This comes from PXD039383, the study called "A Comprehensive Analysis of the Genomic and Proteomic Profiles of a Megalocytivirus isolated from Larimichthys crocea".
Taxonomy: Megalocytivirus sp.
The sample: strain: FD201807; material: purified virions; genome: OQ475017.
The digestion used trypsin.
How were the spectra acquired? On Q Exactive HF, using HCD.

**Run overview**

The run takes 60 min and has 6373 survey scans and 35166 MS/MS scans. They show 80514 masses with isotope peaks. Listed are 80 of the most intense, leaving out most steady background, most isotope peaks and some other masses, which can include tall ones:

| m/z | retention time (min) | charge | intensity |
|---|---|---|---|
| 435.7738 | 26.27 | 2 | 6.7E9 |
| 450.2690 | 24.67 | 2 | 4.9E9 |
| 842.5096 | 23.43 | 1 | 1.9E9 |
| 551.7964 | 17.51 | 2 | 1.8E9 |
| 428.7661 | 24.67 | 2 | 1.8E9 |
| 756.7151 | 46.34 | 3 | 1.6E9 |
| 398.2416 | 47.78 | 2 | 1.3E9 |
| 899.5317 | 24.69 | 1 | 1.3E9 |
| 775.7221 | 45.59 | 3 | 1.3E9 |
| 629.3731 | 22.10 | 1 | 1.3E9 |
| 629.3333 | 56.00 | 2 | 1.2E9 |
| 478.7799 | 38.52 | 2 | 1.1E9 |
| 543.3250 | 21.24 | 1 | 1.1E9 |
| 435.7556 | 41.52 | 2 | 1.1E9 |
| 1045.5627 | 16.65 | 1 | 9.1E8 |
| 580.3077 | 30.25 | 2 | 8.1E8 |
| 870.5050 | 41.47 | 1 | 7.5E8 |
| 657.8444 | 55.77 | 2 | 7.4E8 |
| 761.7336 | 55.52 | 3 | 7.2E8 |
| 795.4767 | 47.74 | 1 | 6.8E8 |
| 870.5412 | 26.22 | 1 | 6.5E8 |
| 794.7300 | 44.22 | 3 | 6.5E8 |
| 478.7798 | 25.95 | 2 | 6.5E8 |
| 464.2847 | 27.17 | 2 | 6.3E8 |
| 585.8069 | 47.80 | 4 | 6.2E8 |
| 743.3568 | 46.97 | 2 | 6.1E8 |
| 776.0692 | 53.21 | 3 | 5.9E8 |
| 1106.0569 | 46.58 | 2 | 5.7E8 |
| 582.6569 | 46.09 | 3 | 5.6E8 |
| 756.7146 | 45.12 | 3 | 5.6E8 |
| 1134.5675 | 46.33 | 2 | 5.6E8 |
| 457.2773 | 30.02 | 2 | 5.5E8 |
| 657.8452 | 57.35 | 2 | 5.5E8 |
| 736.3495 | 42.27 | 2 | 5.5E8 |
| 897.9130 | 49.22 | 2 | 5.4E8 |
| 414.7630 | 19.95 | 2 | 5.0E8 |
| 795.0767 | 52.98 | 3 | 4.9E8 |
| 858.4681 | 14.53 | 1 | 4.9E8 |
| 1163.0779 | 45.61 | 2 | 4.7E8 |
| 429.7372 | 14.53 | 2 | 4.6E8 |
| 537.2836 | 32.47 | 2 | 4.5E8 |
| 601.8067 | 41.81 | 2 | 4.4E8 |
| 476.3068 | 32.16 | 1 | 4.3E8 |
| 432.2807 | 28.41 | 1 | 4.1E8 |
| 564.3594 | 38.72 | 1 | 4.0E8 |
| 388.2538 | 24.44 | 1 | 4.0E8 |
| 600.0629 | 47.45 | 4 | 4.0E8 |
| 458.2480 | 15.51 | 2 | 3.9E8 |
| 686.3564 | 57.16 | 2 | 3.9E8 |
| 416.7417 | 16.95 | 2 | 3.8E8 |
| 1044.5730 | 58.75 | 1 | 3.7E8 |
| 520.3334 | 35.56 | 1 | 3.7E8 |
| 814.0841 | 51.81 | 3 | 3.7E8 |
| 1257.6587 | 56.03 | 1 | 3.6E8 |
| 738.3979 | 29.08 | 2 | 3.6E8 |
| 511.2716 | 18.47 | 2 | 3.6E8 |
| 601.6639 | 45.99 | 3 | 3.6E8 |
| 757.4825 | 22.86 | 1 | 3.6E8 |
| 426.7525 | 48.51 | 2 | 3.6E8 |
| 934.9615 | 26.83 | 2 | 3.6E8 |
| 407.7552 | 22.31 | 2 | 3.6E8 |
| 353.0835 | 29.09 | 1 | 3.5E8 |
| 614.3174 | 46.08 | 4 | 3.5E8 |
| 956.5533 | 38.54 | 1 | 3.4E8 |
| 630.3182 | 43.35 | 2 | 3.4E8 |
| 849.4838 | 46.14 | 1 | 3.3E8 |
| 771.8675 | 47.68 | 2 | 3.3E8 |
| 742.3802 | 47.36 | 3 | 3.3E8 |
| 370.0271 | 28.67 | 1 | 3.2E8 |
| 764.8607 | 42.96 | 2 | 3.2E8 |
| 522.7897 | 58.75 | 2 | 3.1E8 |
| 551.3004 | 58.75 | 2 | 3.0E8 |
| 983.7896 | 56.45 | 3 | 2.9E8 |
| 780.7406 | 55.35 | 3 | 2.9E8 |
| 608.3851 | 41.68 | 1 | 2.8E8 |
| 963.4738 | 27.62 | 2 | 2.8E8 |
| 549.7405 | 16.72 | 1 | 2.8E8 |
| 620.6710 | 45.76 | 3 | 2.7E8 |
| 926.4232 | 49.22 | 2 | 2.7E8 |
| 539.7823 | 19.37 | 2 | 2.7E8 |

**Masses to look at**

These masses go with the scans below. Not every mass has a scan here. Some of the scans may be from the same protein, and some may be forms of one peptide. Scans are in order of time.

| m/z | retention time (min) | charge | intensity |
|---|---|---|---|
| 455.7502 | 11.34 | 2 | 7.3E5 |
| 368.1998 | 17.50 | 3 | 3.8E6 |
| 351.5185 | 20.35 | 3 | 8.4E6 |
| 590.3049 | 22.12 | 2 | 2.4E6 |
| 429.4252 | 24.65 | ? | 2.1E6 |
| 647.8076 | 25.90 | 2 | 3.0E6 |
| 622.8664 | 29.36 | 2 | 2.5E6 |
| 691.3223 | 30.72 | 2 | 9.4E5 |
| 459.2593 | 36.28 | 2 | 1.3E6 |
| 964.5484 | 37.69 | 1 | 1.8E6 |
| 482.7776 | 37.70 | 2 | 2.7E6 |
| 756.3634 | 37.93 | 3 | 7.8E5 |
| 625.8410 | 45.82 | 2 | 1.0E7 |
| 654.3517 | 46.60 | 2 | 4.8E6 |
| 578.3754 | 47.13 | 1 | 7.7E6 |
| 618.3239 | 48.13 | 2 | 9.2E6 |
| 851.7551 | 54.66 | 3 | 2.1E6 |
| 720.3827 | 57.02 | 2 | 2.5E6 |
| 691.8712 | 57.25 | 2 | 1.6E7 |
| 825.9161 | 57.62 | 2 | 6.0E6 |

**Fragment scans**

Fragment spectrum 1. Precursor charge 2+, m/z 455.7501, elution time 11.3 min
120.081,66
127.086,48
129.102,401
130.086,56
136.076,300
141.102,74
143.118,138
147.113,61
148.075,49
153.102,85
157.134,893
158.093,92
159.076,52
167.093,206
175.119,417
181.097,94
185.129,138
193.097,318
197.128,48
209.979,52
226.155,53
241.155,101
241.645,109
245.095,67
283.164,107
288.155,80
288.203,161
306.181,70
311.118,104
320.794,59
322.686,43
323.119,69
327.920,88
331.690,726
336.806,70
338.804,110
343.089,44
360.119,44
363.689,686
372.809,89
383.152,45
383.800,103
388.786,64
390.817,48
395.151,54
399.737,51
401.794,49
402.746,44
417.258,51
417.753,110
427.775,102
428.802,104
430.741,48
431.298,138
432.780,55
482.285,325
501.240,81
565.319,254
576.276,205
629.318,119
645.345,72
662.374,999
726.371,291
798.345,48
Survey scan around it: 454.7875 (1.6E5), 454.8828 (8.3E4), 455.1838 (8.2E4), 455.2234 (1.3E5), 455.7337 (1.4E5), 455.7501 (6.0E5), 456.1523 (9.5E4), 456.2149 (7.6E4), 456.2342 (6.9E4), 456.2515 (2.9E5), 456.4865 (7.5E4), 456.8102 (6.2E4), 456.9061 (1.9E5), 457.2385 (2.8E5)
ID: ALPM[Oxidation]H[Carbamidomethyl]IR, probability 90%
Fragment matches: 157.13 is a2, 158.09 is y1-NH3, 175.12 is y1, 185.13 is b2, 288.20 is y2, 331.69 is y5-CH4SO(2+), 363.69 is y5(2+), 482.29 is y3, 565.32 is y4-CH4SO, 629.32 is y4, 662.37 is y5-CH4SO, 726.37 is y5

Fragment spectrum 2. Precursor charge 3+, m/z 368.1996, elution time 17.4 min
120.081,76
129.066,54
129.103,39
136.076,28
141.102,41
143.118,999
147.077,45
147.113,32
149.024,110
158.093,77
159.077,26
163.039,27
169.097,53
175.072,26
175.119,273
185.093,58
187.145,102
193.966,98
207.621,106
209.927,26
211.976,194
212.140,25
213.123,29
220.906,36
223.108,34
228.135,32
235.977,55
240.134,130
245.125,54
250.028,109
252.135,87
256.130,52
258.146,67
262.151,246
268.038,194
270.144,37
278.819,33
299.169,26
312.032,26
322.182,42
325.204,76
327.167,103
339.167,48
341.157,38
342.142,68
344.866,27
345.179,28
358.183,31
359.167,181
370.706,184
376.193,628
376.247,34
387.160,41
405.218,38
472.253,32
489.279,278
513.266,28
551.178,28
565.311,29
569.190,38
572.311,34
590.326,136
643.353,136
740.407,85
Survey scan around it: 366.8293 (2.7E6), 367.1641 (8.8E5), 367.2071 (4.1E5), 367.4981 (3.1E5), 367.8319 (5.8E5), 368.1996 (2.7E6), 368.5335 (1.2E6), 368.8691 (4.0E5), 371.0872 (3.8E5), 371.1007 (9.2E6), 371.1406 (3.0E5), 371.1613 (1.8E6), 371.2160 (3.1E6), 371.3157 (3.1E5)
ID: [Carbamidomethyl]-LSSPATLNSR, probability 75%
Fragment matches: 141.10 is int PA-CO, 143.12 is a1, 147.08 is int SS-CO, 158.09 is y1-NH3, 169.10 is int PA, 175.07 is int SS, 175.12 is y1, 185.09 is int SP, 228.14 is int LN, 240.13 is b2-H2O, 245.13 is y2-NH3, 252.14 is int PAT-H2O, 256.13 is int SPA, 258.15 is b2, 262.15 is y2, 270.14 is int PAT, 322.18 is y6-H2O(2+), 327.17 is b3-H2O, 345.18 is b3, 358.18 is y3-H2O, 359.17 is y3-NH3, 370.71 is y7-H2O(2+), 376.19 is y3, 472.25 is y4-NH3, 489.28 is y4, 513.27 is b5, 572.31 is y5-H2O, 590.33 is y5, 643.35 is y6-H2O, 740.41 is y7-H2O

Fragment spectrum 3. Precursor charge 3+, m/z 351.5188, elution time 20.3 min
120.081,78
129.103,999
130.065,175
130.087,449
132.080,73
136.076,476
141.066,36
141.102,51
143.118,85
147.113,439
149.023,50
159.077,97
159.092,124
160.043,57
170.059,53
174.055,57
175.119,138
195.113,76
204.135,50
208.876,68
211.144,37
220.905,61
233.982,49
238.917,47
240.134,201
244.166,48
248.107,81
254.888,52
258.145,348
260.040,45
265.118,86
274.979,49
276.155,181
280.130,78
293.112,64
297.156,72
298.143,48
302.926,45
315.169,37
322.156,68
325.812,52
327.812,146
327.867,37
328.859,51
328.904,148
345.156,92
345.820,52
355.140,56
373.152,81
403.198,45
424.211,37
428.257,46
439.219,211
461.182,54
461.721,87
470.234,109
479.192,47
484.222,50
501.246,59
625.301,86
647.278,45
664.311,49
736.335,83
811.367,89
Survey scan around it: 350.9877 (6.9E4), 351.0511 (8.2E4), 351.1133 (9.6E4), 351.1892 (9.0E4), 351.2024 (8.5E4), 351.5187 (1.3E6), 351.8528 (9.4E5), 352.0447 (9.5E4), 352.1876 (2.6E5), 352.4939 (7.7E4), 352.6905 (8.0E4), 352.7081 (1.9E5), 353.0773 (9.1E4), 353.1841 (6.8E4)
ID: IKE[Carbamidomethyl]WYEK, probability 55%; else [Carbamidomethyl]-IKEWYEK, probability 25%; else IK[Carbamidomethyl]EWYEK, probability 10%
Positional isomers that this scan does not fully resolve.
Fragment matches for the leading candidate: 129.10 is y1-H2O, 130.09 is y1-NH3, 136.08 is Imm-Y, 147.11 is y1, 159.09 is Imm-W, 258.15 is y2-H2O, 276.16 is y2, 428.26 is b3, 439.22 is y3, 461.18 is int WYE-H2O, 461.72 is y6-NH3(2+), 470.23 is y6(2+), 479.19 is int WYE, 501.25 is int KE[Carbamidomethyl]W, 625.30 is y4, 664.31 is int KE[Carbamidomethyl]WY, 811.37 is y5

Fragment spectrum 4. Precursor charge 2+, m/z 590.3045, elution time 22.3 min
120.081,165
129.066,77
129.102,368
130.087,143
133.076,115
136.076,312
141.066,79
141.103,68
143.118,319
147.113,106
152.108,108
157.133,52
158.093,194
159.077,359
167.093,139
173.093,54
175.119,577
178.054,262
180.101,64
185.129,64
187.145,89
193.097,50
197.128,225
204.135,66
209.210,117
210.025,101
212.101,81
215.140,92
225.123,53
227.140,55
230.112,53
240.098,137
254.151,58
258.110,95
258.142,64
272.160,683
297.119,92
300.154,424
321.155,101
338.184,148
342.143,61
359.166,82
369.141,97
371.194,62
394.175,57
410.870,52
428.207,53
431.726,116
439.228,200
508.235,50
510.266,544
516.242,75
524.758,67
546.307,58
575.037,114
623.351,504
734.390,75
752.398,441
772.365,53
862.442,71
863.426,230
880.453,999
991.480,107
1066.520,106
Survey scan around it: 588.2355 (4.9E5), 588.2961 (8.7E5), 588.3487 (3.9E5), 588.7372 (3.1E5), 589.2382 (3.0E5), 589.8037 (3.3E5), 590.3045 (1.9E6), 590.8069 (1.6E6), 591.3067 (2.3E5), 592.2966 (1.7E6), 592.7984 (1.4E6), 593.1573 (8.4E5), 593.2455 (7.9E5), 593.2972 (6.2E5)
ID: LE[Carbamidomethyl]QEIATYR, probability 65%; else [Carbamidomethyl]-LEQEIATYR, probability 25%
Positional isomers that this scan does not fully resolve.
Fragment matches for the leading candidate: 136.08 is Imm-Y, 157.13 is int IA-CO, 158.09 is y1-NH3, 173.09 is int AT, 175.12 is y1, 185.13 is int IA, 230.11 is int QE-CO, 240.10 is int QE-H2O, 258.11 is int QE, 272.16 is a2, 300.15 is b2, 321.16 is y2-NH3, 338.18 is y2, 371.19 is int QEI, 428.21 is b3, 431.73 is y7-H2O(2+), 439.23 is y3, 510.27 is y4, 524.76 is y8-H2O(2+), 623.35 is y5, 734.39 is y6-H2O, 752.40 is y6, 862.44 is y7-H2O, 863.43 is y7-NH3, 880.45 is y7, 1066.52 is y8

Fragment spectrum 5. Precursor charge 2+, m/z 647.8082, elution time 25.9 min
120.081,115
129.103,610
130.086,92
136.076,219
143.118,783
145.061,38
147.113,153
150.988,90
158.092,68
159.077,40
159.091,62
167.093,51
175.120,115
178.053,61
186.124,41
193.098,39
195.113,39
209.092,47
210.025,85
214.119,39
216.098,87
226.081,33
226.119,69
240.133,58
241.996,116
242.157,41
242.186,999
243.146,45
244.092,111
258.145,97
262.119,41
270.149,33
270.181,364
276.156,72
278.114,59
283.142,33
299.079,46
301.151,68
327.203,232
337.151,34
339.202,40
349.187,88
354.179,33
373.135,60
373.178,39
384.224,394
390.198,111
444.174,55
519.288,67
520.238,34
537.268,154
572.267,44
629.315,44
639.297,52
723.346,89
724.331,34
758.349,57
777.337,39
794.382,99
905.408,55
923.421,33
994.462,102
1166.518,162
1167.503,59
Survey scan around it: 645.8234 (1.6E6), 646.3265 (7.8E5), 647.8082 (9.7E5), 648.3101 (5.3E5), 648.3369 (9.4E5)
ID: KD[Carbamidomethyl]AEAWFNEK, probability 90%
Fragment matches: 120.08 is Imm-F, 129.10 is y1-H2O, 130.09 is y1-NH3, 147.11 is y1, 159.09 is Imm-W, 258.15 is y2-H2O, 276.16 is y2, 283.14 is b2-H2O, 301.15 is b2, 354.18 is b3-H2O, 373.14 is int D[Carbamidomethyl]AE, 390.20 is y3, 444.17 is int D[Carbamidomethyl]AEA, 520.24 is y4-NH3, 537.27 is y4, 572.27 is b5, 639.30 is prec-NH3(2+), 723.35 is y5, 758.35 is b6, 794.38 is y6, 905.41 is b7, 923.42 is y7, 994.46 is y8, 1166.52 is y9

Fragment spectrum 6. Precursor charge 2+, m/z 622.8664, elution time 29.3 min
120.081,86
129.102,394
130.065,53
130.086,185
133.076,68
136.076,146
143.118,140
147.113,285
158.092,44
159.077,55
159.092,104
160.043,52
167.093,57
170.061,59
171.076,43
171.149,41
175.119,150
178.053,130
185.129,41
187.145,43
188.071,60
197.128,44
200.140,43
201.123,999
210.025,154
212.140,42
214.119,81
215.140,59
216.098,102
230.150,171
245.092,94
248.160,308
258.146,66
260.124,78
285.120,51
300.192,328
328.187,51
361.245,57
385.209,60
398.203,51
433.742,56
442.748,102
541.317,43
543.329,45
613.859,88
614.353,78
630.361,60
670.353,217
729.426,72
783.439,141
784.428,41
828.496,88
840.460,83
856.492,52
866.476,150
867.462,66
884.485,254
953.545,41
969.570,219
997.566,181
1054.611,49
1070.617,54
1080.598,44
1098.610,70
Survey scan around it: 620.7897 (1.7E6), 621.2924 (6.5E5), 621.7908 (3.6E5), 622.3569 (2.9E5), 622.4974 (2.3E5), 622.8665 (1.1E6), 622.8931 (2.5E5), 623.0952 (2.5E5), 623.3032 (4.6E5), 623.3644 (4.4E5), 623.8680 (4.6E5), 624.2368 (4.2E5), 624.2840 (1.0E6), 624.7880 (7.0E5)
ID: RVLD[Carbamidomethyl]ELTLTK, probability 55%; else [Carbamidomethyl]-RVLDELTLTK, probability 10%; else RVLDE[Carbamidomethyl]LTLTK, probability 5%
Positional isomers that this scan does not fully resolve.
Fragment matches for the leading candidate: 129.10 is y1-H2O, 130.09 is y1-NH3, 147.11 is y1, 230.15 is y2-H2O, 248.16 is y2, 361.25 is y3, 385.21 is int VLD[Carbamidomethyl], 433.74 is b7-H2O(2+), 442.75 is b7(2+), 541.32 is b4, 613.86 is prec-H2O(2+), 614.35 is prec-NH3(2+), 670.35 is b5, 783.44 is b6, 856.49 is a7, 866.48 is b7-H2O, 867.46 is b7-NH3, 884.49 is b7, 969.57 is a8, 997.57 is b8, 1070.62 is y9-H2O, 1080.60 is b9-H2O, 1098.61 is b9

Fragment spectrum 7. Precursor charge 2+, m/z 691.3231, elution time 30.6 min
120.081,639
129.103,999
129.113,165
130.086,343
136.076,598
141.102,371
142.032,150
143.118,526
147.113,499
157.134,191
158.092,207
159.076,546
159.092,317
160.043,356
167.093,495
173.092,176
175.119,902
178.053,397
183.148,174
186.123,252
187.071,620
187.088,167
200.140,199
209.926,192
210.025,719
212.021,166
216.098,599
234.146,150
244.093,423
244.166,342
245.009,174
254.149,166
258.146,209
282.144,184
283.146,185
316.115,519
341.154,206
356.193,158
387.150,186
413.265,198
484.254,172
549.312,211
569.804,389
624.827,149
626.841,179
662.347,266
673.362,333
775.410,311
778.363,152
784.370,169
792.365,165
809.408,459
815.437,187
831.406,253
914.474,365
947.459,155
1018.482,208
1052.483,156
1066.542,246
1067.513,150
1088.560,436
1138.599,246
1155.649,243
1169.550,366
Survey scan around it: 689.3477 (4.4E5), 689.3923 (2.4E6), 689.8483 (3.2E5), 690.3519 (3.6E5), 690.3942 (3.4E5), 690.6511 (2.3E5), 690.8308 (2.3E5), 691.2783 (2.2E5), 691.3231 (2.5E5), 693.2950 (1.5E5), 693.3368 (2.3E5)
ID: DAEAWFNE[Carbamidomethyl]KSK, probability 55%; else DAEAWFNEK[Carbamidomethyl]SK, probability 15%
Positional isomers that this scan does not fully resolve.
Fragment matches for the leading candidate: 120.08 is Imm-F, 129.10 is y1-H2O, 130.09 is y1-NH3, 147.11 is y1, 159.08 is a2, 159.09 is Imm-W, 187.07 is b2, 234.15 is y2, 316.12 is b3, 387.15 is b4, 662.35 is y5, 809.41 is y6, 1066.54 is y8

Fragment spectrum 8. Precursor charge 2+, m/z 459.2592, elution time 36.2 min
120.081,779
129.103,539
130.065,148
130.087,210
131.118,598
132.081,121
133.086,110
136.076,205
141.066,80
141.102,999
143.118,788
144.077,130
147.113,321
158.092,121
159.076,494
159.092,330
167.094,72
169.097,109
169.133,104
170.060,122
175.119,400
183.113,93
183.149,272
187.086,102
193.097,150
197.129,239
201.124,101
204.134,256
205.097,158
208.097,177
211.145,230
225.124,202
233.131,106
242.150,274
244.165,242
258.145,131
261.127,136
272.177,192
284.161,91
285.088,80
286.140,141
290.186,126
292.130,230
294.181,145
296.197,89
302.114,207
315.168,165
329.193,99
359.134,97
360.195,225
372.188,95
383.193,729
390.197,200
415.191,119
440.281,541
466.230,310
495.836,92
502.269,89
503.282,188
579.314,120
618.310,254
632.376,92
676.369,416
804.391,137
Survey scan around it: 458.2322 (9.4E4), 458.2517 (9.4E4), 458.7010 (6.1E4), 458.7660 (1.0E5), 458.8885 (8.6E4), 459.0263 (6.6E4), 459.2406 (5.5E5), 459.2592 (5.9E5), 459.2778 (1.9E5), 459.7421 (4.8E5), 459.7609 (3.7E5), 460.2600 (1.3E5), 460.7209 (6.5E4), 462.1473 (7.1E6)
ID: LQPLD[Carbamidomethyl]FK, probability 90%
Fragment matches: 120.08 is Imm-F, 129.10 is y1-H2O, 130.09 is y1-NH3, 147.11 is y1, 225.12 is b2-NH3, 242.15 is b2, 294.18 is y2, 466.23 is y3, 579.31 is y4, 676.37 is y5

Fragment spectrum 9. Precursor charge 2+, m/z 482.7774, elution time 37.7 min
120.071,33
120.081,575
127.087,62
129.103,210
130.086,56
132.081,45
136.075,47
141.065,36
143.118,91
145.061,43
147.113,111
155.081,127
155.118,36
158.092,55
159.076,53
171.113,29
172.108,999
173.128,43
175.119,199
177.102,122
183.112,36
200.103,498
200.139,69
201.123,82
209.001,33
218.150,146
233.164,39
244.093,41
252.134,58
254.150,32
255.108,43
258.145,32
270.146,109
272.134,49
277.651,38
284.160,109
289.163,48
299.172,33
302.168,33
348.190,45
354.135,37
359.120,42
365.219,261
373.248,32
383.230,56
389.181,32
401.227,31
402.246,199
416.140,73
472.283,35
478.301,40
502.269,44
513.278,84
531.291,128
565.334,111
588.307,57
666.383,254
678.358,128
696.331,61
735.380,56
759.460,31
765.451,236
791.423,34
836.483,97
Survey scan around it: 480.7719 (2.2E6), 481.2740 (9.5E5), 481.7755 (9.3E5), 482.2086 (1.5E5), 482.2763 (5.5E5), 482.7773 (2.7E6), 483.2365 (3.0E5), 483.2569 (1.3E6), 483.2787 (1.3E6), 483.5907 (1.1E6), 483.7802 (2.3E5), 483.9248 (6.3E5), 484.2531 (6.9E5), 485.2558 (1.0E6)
ID: [Carbamidomethyl]-AAVTSLFAK, probability 85%
Fragment matches: 120.08 is Imm-F, 129.10 is y1-H2O, 130.09 is y1-NH3, 143.12 is int AV-CO, 147.11 is y1, 171.11 is int AV, 172.11 is a2, 200.10 is b2, 200.14 is y2-H2O, 201.12 is y2-NH3, 218.15 is y2, 299.17 is b3, 348.19 is y3-NH3, 365.22 is y3, 383.23 is y7(2+), 478.30 is y4, 565.33 is y5, 666.38 is y6, 765.45 is y7, 836.48 is y8

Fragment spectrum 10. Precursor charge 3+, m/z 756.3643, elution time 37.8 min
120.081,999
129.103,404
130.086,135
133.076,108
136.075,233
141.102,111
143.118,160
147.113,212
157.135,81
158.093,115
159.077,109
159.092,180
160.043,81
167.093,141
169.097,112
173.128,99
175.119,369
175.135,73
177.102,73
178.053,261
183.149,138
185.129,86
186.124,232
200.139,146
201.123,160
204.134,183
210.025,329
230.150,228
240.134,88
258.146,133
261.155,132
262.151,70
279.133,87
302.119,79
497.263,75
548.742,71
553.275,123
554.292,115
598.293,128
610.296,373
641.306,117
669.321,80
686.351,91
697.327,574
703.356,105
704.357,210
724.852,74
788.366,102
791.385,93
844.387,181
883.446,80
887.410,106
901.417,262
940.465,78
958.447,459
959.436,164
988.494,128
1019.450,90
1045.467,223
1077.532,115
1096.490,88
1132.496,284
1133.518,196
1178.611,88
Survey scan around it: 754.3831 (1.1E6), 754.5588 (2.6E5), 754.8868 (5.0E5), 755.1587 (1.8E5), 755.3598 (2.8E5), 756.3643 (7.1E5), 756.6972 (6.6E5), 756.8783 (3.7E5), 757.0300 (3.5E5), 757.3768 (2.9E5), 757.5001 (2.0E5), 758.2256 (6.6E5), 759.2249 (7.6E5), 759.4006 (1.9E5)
ID: [Carbamidomethyl]-ISSSKGSLGGGFSSGGFSGGSFSR, probability 70%
Fragment matches: 120.08 is Imm-F, 143.12 is a1, 158.09 is y1-NH3, 173.13 is int SL-CO, 175.12 is y1, 186.12 is int KG, 201.12 is int SL, 230.15 is a2, 240.13 is b2-H2O, 258.15 is b2, 262.15 is y2, 553.28 is y5, 610.30 is y6, 686.35 is b7-H2O, 697.33 is y7, 704.36 is b7, 844.39 is y8, 901.42 is y9, 958.45 is y10, 988.49 is b11, 1045.47 is y11, 1132.50 is y12

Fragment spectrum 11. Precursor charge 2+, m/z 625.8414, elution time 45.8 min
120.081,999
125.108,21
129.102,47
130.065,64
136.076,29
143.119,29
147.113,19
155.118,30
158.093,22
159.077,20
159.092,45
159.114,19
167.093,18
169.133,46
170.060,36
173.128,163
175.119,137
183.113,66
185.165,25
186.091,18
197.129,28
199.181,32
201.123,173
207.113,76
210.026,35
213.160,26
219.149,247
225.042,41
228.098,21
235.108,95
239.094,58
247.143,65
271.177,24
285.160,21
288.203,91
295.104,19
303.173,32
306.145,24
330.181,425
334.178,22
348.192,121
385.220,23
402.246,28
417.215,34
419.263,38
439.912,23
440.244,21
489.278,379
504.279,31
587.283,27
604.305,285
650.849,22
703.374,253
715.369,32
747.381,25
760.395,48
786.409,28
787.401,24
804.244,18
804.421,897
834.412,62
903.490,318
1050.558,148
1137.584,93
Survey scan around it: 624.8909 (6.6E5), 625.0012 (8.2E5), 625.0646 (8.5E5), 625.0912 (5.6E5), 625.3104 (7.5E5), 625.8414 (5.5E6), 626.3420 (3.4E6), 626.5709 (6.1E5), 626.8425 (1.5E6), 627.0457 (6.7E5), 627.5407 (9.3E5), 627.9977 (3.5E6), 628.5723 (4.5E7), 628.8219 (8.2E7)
ID: LSFVTVDSNLR, probability 99%
Fragment matches: 120.08 is Imm-F, 158.09 is y1-NH3, 173.13 is a2, 175.12 is y1, 183.11 is b2-H2O, 201.12 is b2, 207.11 is int SF-CO, 219.15 is int FV-CO, 235.11 is int SF, 247.14 is int FV, 271.18 is y2-NH3, 288.20 is y2, 330.18 is b3-H2O, 334.18 is int SFV, 348.19 is b3, 385.22 is y3-NH3, 402.25 is y3, 489.28 is y4, 587.28 is y5-NH3, 604.31 is y5, 703.37 is y6, 786.41 is y7-H2O, 787.40 is y7-NH3, 804.42 is y7, 903.49 is y8, 1050.56 is y9, 1137.58 is y10

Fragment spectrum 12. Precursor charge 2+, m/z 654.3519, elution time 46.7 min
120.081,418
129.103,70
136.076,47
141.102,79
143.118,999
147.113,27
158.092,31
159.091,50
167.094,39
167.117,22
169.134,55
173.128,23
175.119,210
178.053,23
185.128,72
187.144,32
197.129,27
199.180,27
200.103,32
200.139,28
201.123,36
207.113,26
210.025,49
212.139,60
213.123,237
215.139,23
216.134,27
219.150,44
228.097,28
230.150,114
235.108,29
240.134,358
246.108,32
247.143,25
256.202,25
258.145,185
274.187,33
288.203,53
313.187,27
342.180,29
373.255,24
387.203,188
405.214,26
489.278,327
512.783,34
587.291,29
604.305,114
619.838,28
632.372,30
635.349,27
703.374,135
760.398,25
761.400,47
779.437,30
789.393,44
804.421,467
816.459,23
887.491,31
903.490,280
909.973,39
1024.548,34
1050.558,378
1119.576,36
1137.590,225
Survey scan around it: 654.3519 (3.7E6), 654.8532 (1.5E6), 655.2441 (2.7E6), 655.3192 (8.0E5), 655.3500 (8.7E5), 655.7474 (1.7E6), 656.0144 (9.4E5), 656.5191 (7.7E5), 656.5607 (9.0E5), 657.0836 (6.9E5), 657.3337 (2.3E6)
Compared with scan 11, the neutral mass is about 57.02 Da heavier. The peaks in common include scan 11's y2, y4, y5, y6, y7, y8, y9 and y10. Moved by the same mass: that scan's b2 to 258.15, b3 to 405.21.
ID: [Carbamidomethyl]-LSFVTVDSNLR, probability 80%
Fragment matches: 120.08 is Imm-F, 143.12 is a1, 158.09 is y1-NH3, 173.13 is int VT-CO, 175.12 is y1, 201.12 is int VT, 207.11 is int SF-CO, 219.15 is int FV-CO, 230.15 is a2, 235.11 is int SF, 240.13 is b2-H2O, 247.14 is int FV, 258.15 is b2, 288.20 is y2, 387.20 is b3-H2O, 405.21 is b3, 489.28 is y4, 604.31 is y5, 703.37 is y6, 804.42 is y7, 903.49 is y8, 1050.56 is y9, 1119.58 is y10-H2O, 1137.59 is y10

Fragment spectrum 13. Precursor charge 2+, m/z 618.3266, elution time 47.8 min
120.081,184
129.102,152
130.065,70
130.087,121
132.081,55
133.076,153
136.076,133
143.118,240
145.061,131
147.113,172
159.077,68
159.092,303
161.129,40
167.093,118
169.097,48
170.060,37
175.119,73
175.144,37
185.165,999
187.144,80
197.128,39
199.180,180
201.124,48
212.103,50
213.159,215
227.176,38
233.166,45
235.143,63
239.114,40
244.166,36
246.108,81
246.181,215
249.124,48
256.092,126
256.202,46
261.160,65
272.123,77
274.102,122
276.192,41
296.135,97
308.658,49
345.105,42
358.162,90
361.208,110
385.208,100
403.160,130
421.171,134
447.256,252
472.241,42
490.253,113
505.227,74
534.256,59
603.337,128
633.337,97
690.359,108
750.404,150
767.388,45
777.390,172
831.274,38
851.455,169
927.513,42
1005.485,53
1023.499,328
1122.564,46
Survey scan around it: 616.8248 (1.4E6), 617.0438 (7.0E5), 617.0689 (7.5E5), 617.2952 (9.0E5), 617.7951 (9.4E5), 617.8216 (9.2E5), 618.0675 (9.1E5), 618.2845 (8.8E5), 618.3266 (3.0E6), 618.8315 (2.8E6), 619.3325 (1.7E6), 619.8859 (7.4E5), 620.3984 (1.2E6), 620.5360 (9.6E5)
ID: LVD[Carbamidomethyl]TFLEDVK, probability 90%
Fragment matches: 120.08 is Imm-F, 129.10 is y1-H2O, 130.09 is y1-NH3, 147.11 is y1, 185.17 is a2, 213.16 is b2, 233.17 is int FL-CO, 246.11 is int D[Carbamidomethyl]T-CO, 246.18 is y2, 249.12 is int TF, 256.09 is int D[Carbamidomethyl]T-H2O, 261.16 is int FL, 272.12 is int VD[Carbamidomethyl], 274.10 is int D[Carbamidomethyl]T, 358.16 is int LED, 361.21 is y3, 385.21 is b3, 403.16 is int D[Carbamidomethyl]TF-H2O, 421.17 is int D[Carbamidomethyl]TF, 472.24 is y4-H2O, 490.25 is y4, 505.23 is int FLED, 534.26 is int D[Carbamidomethyl]TFL, 603.34 is y5, 750.40 is y6, 851.46 is y7, 1005.49 is y8-H2O, 1023.50 is y8, 1122.56 is y9

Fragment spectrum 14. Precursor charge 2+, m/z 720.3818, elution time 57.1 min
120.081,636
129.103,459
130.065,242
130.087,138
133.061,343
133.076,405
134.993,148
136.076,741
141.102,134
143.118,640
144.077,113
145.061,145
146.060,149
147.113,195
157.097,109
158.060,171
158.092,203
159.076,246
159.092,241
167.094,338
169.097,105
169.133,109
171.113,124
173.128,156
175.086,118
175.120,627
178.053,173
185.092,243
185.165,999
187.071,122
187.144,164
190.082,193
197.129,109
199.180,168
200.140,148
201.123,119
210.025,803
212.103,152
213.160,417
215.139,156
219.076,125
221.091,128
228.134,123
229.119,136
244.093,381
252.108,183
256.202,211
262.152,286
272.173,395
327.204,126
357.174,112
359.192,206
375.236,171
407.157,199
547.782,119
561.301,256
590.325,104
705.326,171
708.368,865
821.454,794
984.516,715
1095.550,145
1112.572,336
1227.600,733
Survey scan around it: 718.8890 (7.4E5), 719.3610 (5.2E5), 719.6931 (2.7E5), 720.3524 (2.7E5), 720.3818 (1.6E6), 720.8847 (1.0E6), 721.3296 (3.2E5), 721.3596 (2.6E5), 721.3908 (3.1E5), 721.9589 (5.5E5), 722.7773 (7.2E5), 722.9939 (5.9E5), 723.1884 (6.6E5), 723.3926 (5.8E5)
ID: VLDQYIFE[Carbamidomethyl]LSR, probability 90%
Fragment matches: 120.08 is Imm-F, 136.08 is Imm-Y, 158.09 is y1-NH3, 173.13 is int LS-CO, 175.12 is y1, 185.17 is a2, 201.12 is int LS, 213.16 is b2, 229.12 is int LD, 244.09 is int DQ, 262.15 is y2, 375.24 is y3, 407.16 is int DQY, 547.78 is y8-H2O(2+), 561.30 is y4, 708.37 is y5, 821.45 is y6, 984.52 is y7, 1095.55 is y8-NH3, 1112.57 is y8, 1227.60 is y9

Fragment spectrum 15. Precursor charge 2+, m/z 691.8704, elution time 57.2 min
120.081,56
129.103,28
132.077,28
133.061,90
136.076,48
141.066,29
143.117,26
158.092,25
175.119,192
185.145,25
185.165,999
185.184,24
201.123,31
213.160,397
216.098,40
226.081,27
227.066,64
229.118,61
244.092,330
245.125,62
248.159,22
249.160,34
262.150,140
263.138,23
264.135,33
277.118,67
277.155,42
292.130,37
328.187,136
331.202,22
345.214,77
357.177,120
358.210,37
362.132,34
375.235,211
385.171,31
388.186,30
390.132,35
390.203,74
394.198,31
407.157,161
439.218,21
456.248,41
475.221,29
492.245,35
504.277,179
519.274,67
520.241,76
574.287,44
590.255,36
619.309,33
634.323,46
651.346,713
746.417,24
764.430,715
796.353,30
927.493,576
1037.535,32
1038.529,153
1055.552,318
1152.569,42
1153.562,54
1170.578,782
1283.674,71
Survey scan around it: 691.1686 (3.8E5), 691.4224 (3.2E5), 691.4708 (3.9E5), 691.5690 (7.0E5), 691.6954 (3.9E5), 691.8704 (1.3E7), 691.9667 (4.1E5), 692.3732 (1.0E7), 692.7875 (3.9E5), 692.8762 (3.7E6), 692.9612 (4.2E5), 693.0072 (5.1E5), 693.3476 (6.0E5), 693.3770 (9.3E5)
Compared with scan 14, the neutral mass is about 57.02 Da lighter. Recurring here: that scan's b2, y1, y2 and y3. Moved by the same mass: scan 14's y4 to 504.28, y5 to 651.35, y6 to 764.43, y7 to 927.49, y8 to 1055.55.
ID: VLDQYIFELSR, probability 99%
Fragment matches: 120.08 is Imm-F, 136.08 is Imm-Y, 158.09 is y1-NH3, 175.12 is y1, 185.17 is a2, 201.12 is int LS, 213.16 is b2, 216.10 is int DQ-CO, 229.12 is int LD, 244.09 is int DQ, 245.13 is y2-NH3, 249.16 is int YI-CO, 262.15 is y2, 264.14 is int QY-CO, 277.12 is int FE, 277.16 is int YI, 292.13 is int QY, 328.19 is b3, 357.18 is int LDQ, 358.21 is y3-NH3, 375.24 is y3, 390.20 is int IFE, 407.16 is int DQY, 439.22 is b4-NH3, 456.25 is b4, 504.28 is y4, 519.27 is y8-H2O(2+), 520.24 is int LDQY, 619.31 is b5, 634.32 is y5-NH3, 651.35 is y5, 746.42 is y6-H2O, 764.43 is y6, 927.49 is y7, 1037.54 is y8-H2O, 1038.53 is y8-NH3, 1055.55 is y8, 1152.57 is y9-H2O, 1153.56 is y9-NH3, 1170.58 is y9, 1283.67 is y10

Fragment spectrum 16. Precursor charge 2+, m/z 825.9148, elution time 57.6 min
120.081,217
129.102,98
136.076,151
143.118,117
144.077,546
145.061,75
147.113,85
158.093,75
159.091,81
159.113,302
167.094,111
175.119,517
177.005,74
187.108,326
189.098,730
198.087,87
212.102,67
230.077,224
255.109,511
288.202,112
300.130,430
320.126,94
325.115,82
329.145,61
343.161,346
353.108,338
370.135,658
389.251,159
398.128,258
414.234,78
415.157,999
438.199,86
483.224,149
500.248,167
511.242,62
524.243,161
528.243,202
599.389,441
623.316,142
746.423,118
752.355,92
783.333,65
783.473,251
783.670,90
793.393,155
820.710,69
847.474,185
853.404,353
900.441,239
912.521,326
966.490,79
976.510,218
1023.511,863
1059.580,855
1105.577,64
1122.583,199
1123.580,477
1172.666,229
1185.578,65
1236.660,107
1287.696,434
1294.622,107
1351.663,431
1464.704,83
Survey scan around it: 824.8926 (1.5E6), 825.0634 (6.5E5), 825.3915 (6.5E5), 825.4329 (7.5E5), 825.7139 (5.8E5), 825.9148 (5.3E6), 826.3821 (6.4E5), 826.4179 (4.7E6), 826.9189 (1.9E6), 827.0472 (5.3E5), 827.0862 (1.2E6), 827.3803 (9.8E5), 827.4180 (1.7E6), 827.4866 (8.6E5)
ID: SVLGD[Carbamidomethyl]VGITEVFSDR, probability 40%
Fragment matches: 120.08 is Imm-F, 158.09 is y1-NH3, 159.11 is a2, 175.12 is y1, 187.11 is b2, 329.15 is int GD[Carbamidomethyl]V, 343.16 is int LGD[Carbamidomethyl], 524.24 is y4, 623.32 is y5, 752.36 is y6, 853.40 is y7, 966.49 is y8, 1023.51 is y9, 1122.58 is y10, 1294.62 is y11, 1351.66 is y12

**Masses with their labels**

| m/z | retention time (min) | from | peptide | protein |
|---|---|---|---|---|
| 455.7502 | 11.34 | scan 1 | ALPM[Oxidation]H[Carbamidomethyl]IR | - |
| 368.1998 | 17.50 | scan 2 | [Carbamidomethyl]-LSSPATLNSR (uncertain) | Trypsin (P00761) of Sus scrofa, a contaminant, if the peptide is right |
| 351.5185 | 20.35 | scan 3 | IKE[Carbamidomethyl]WYEK (site uncertain) | KRT10 of Homo sapiens (or a close relative), a contaminant |
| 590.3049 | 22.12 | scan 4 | LE[Carbamidomethyl]QEIATYR (site uncertain) | KRT14 of Homo sapiens (or a close relative), a contaminant |
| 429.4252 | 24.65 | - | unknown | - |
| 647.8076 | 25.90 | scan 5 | KD[Carbamidomethyl]AEAWFNEK | KRT10 of Homo sapiens (or a close relative), a contaminant |
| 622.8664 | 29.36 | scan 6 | RVLD[Carbamidomethyl]ELTLTK (uncertain) | KRT10 of Homo sapiens (or a close relative), a contaminant, if the peptide is right |
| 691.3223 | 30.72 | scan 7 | DAEAWFNE[Carbamidomethyl]KSK (uncertain) | KRT10 of Homo sapiens (or a close relative), a contaminant, if the peptide is right |
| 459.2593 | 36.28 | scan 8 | LQPLD[Carbamidomethyl]FK | - |
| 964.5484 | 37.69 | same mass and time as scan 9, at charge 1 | [Carbamidomethyl]-AAVTSLFAK | - |
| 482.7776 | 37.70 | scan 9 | [Carbamidomethyl]-AAVTSLFAK | - |
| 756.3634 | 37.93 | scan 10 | [Carbamidomethyl]-ISSSKGSLGGGFSSGGFSGGSFSR (uncertain) | KRT10 of Homo sapiens (or a close relative), a contaminant, if the peptide is right |
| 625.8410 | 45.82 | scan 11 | LSFVTVDSNLR | - |
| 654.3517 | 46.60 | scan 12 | [Carbamidomethyl]-LSFVTVDSNLR (uncertain) | - |
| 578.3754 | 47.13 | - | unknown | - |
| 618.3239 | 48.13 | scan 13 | LVD[Carbamidomethyl]TFLEDVK | - |
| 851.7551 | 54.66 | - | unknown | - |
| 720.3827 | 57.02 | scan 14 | VLDQYIFE[Carbamidomethyl]LSR | - |
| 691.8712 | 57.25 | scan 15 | VLDQYIFELSR | - |
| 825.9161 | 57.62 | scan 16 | SVLGD[Carbamidomethyl]VGITEVFSDR (only a guess) | - |

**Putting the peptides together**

- Scans 3 and 5: 2 peptides of Keratin, type I cytoskeletal 10 (KRT10, P13645, Homo sapiens), a common contaminant. These scans cover residues 178-184 and 334-343 of its 584 residues. Scans 6, 7 and 10 may belong here too.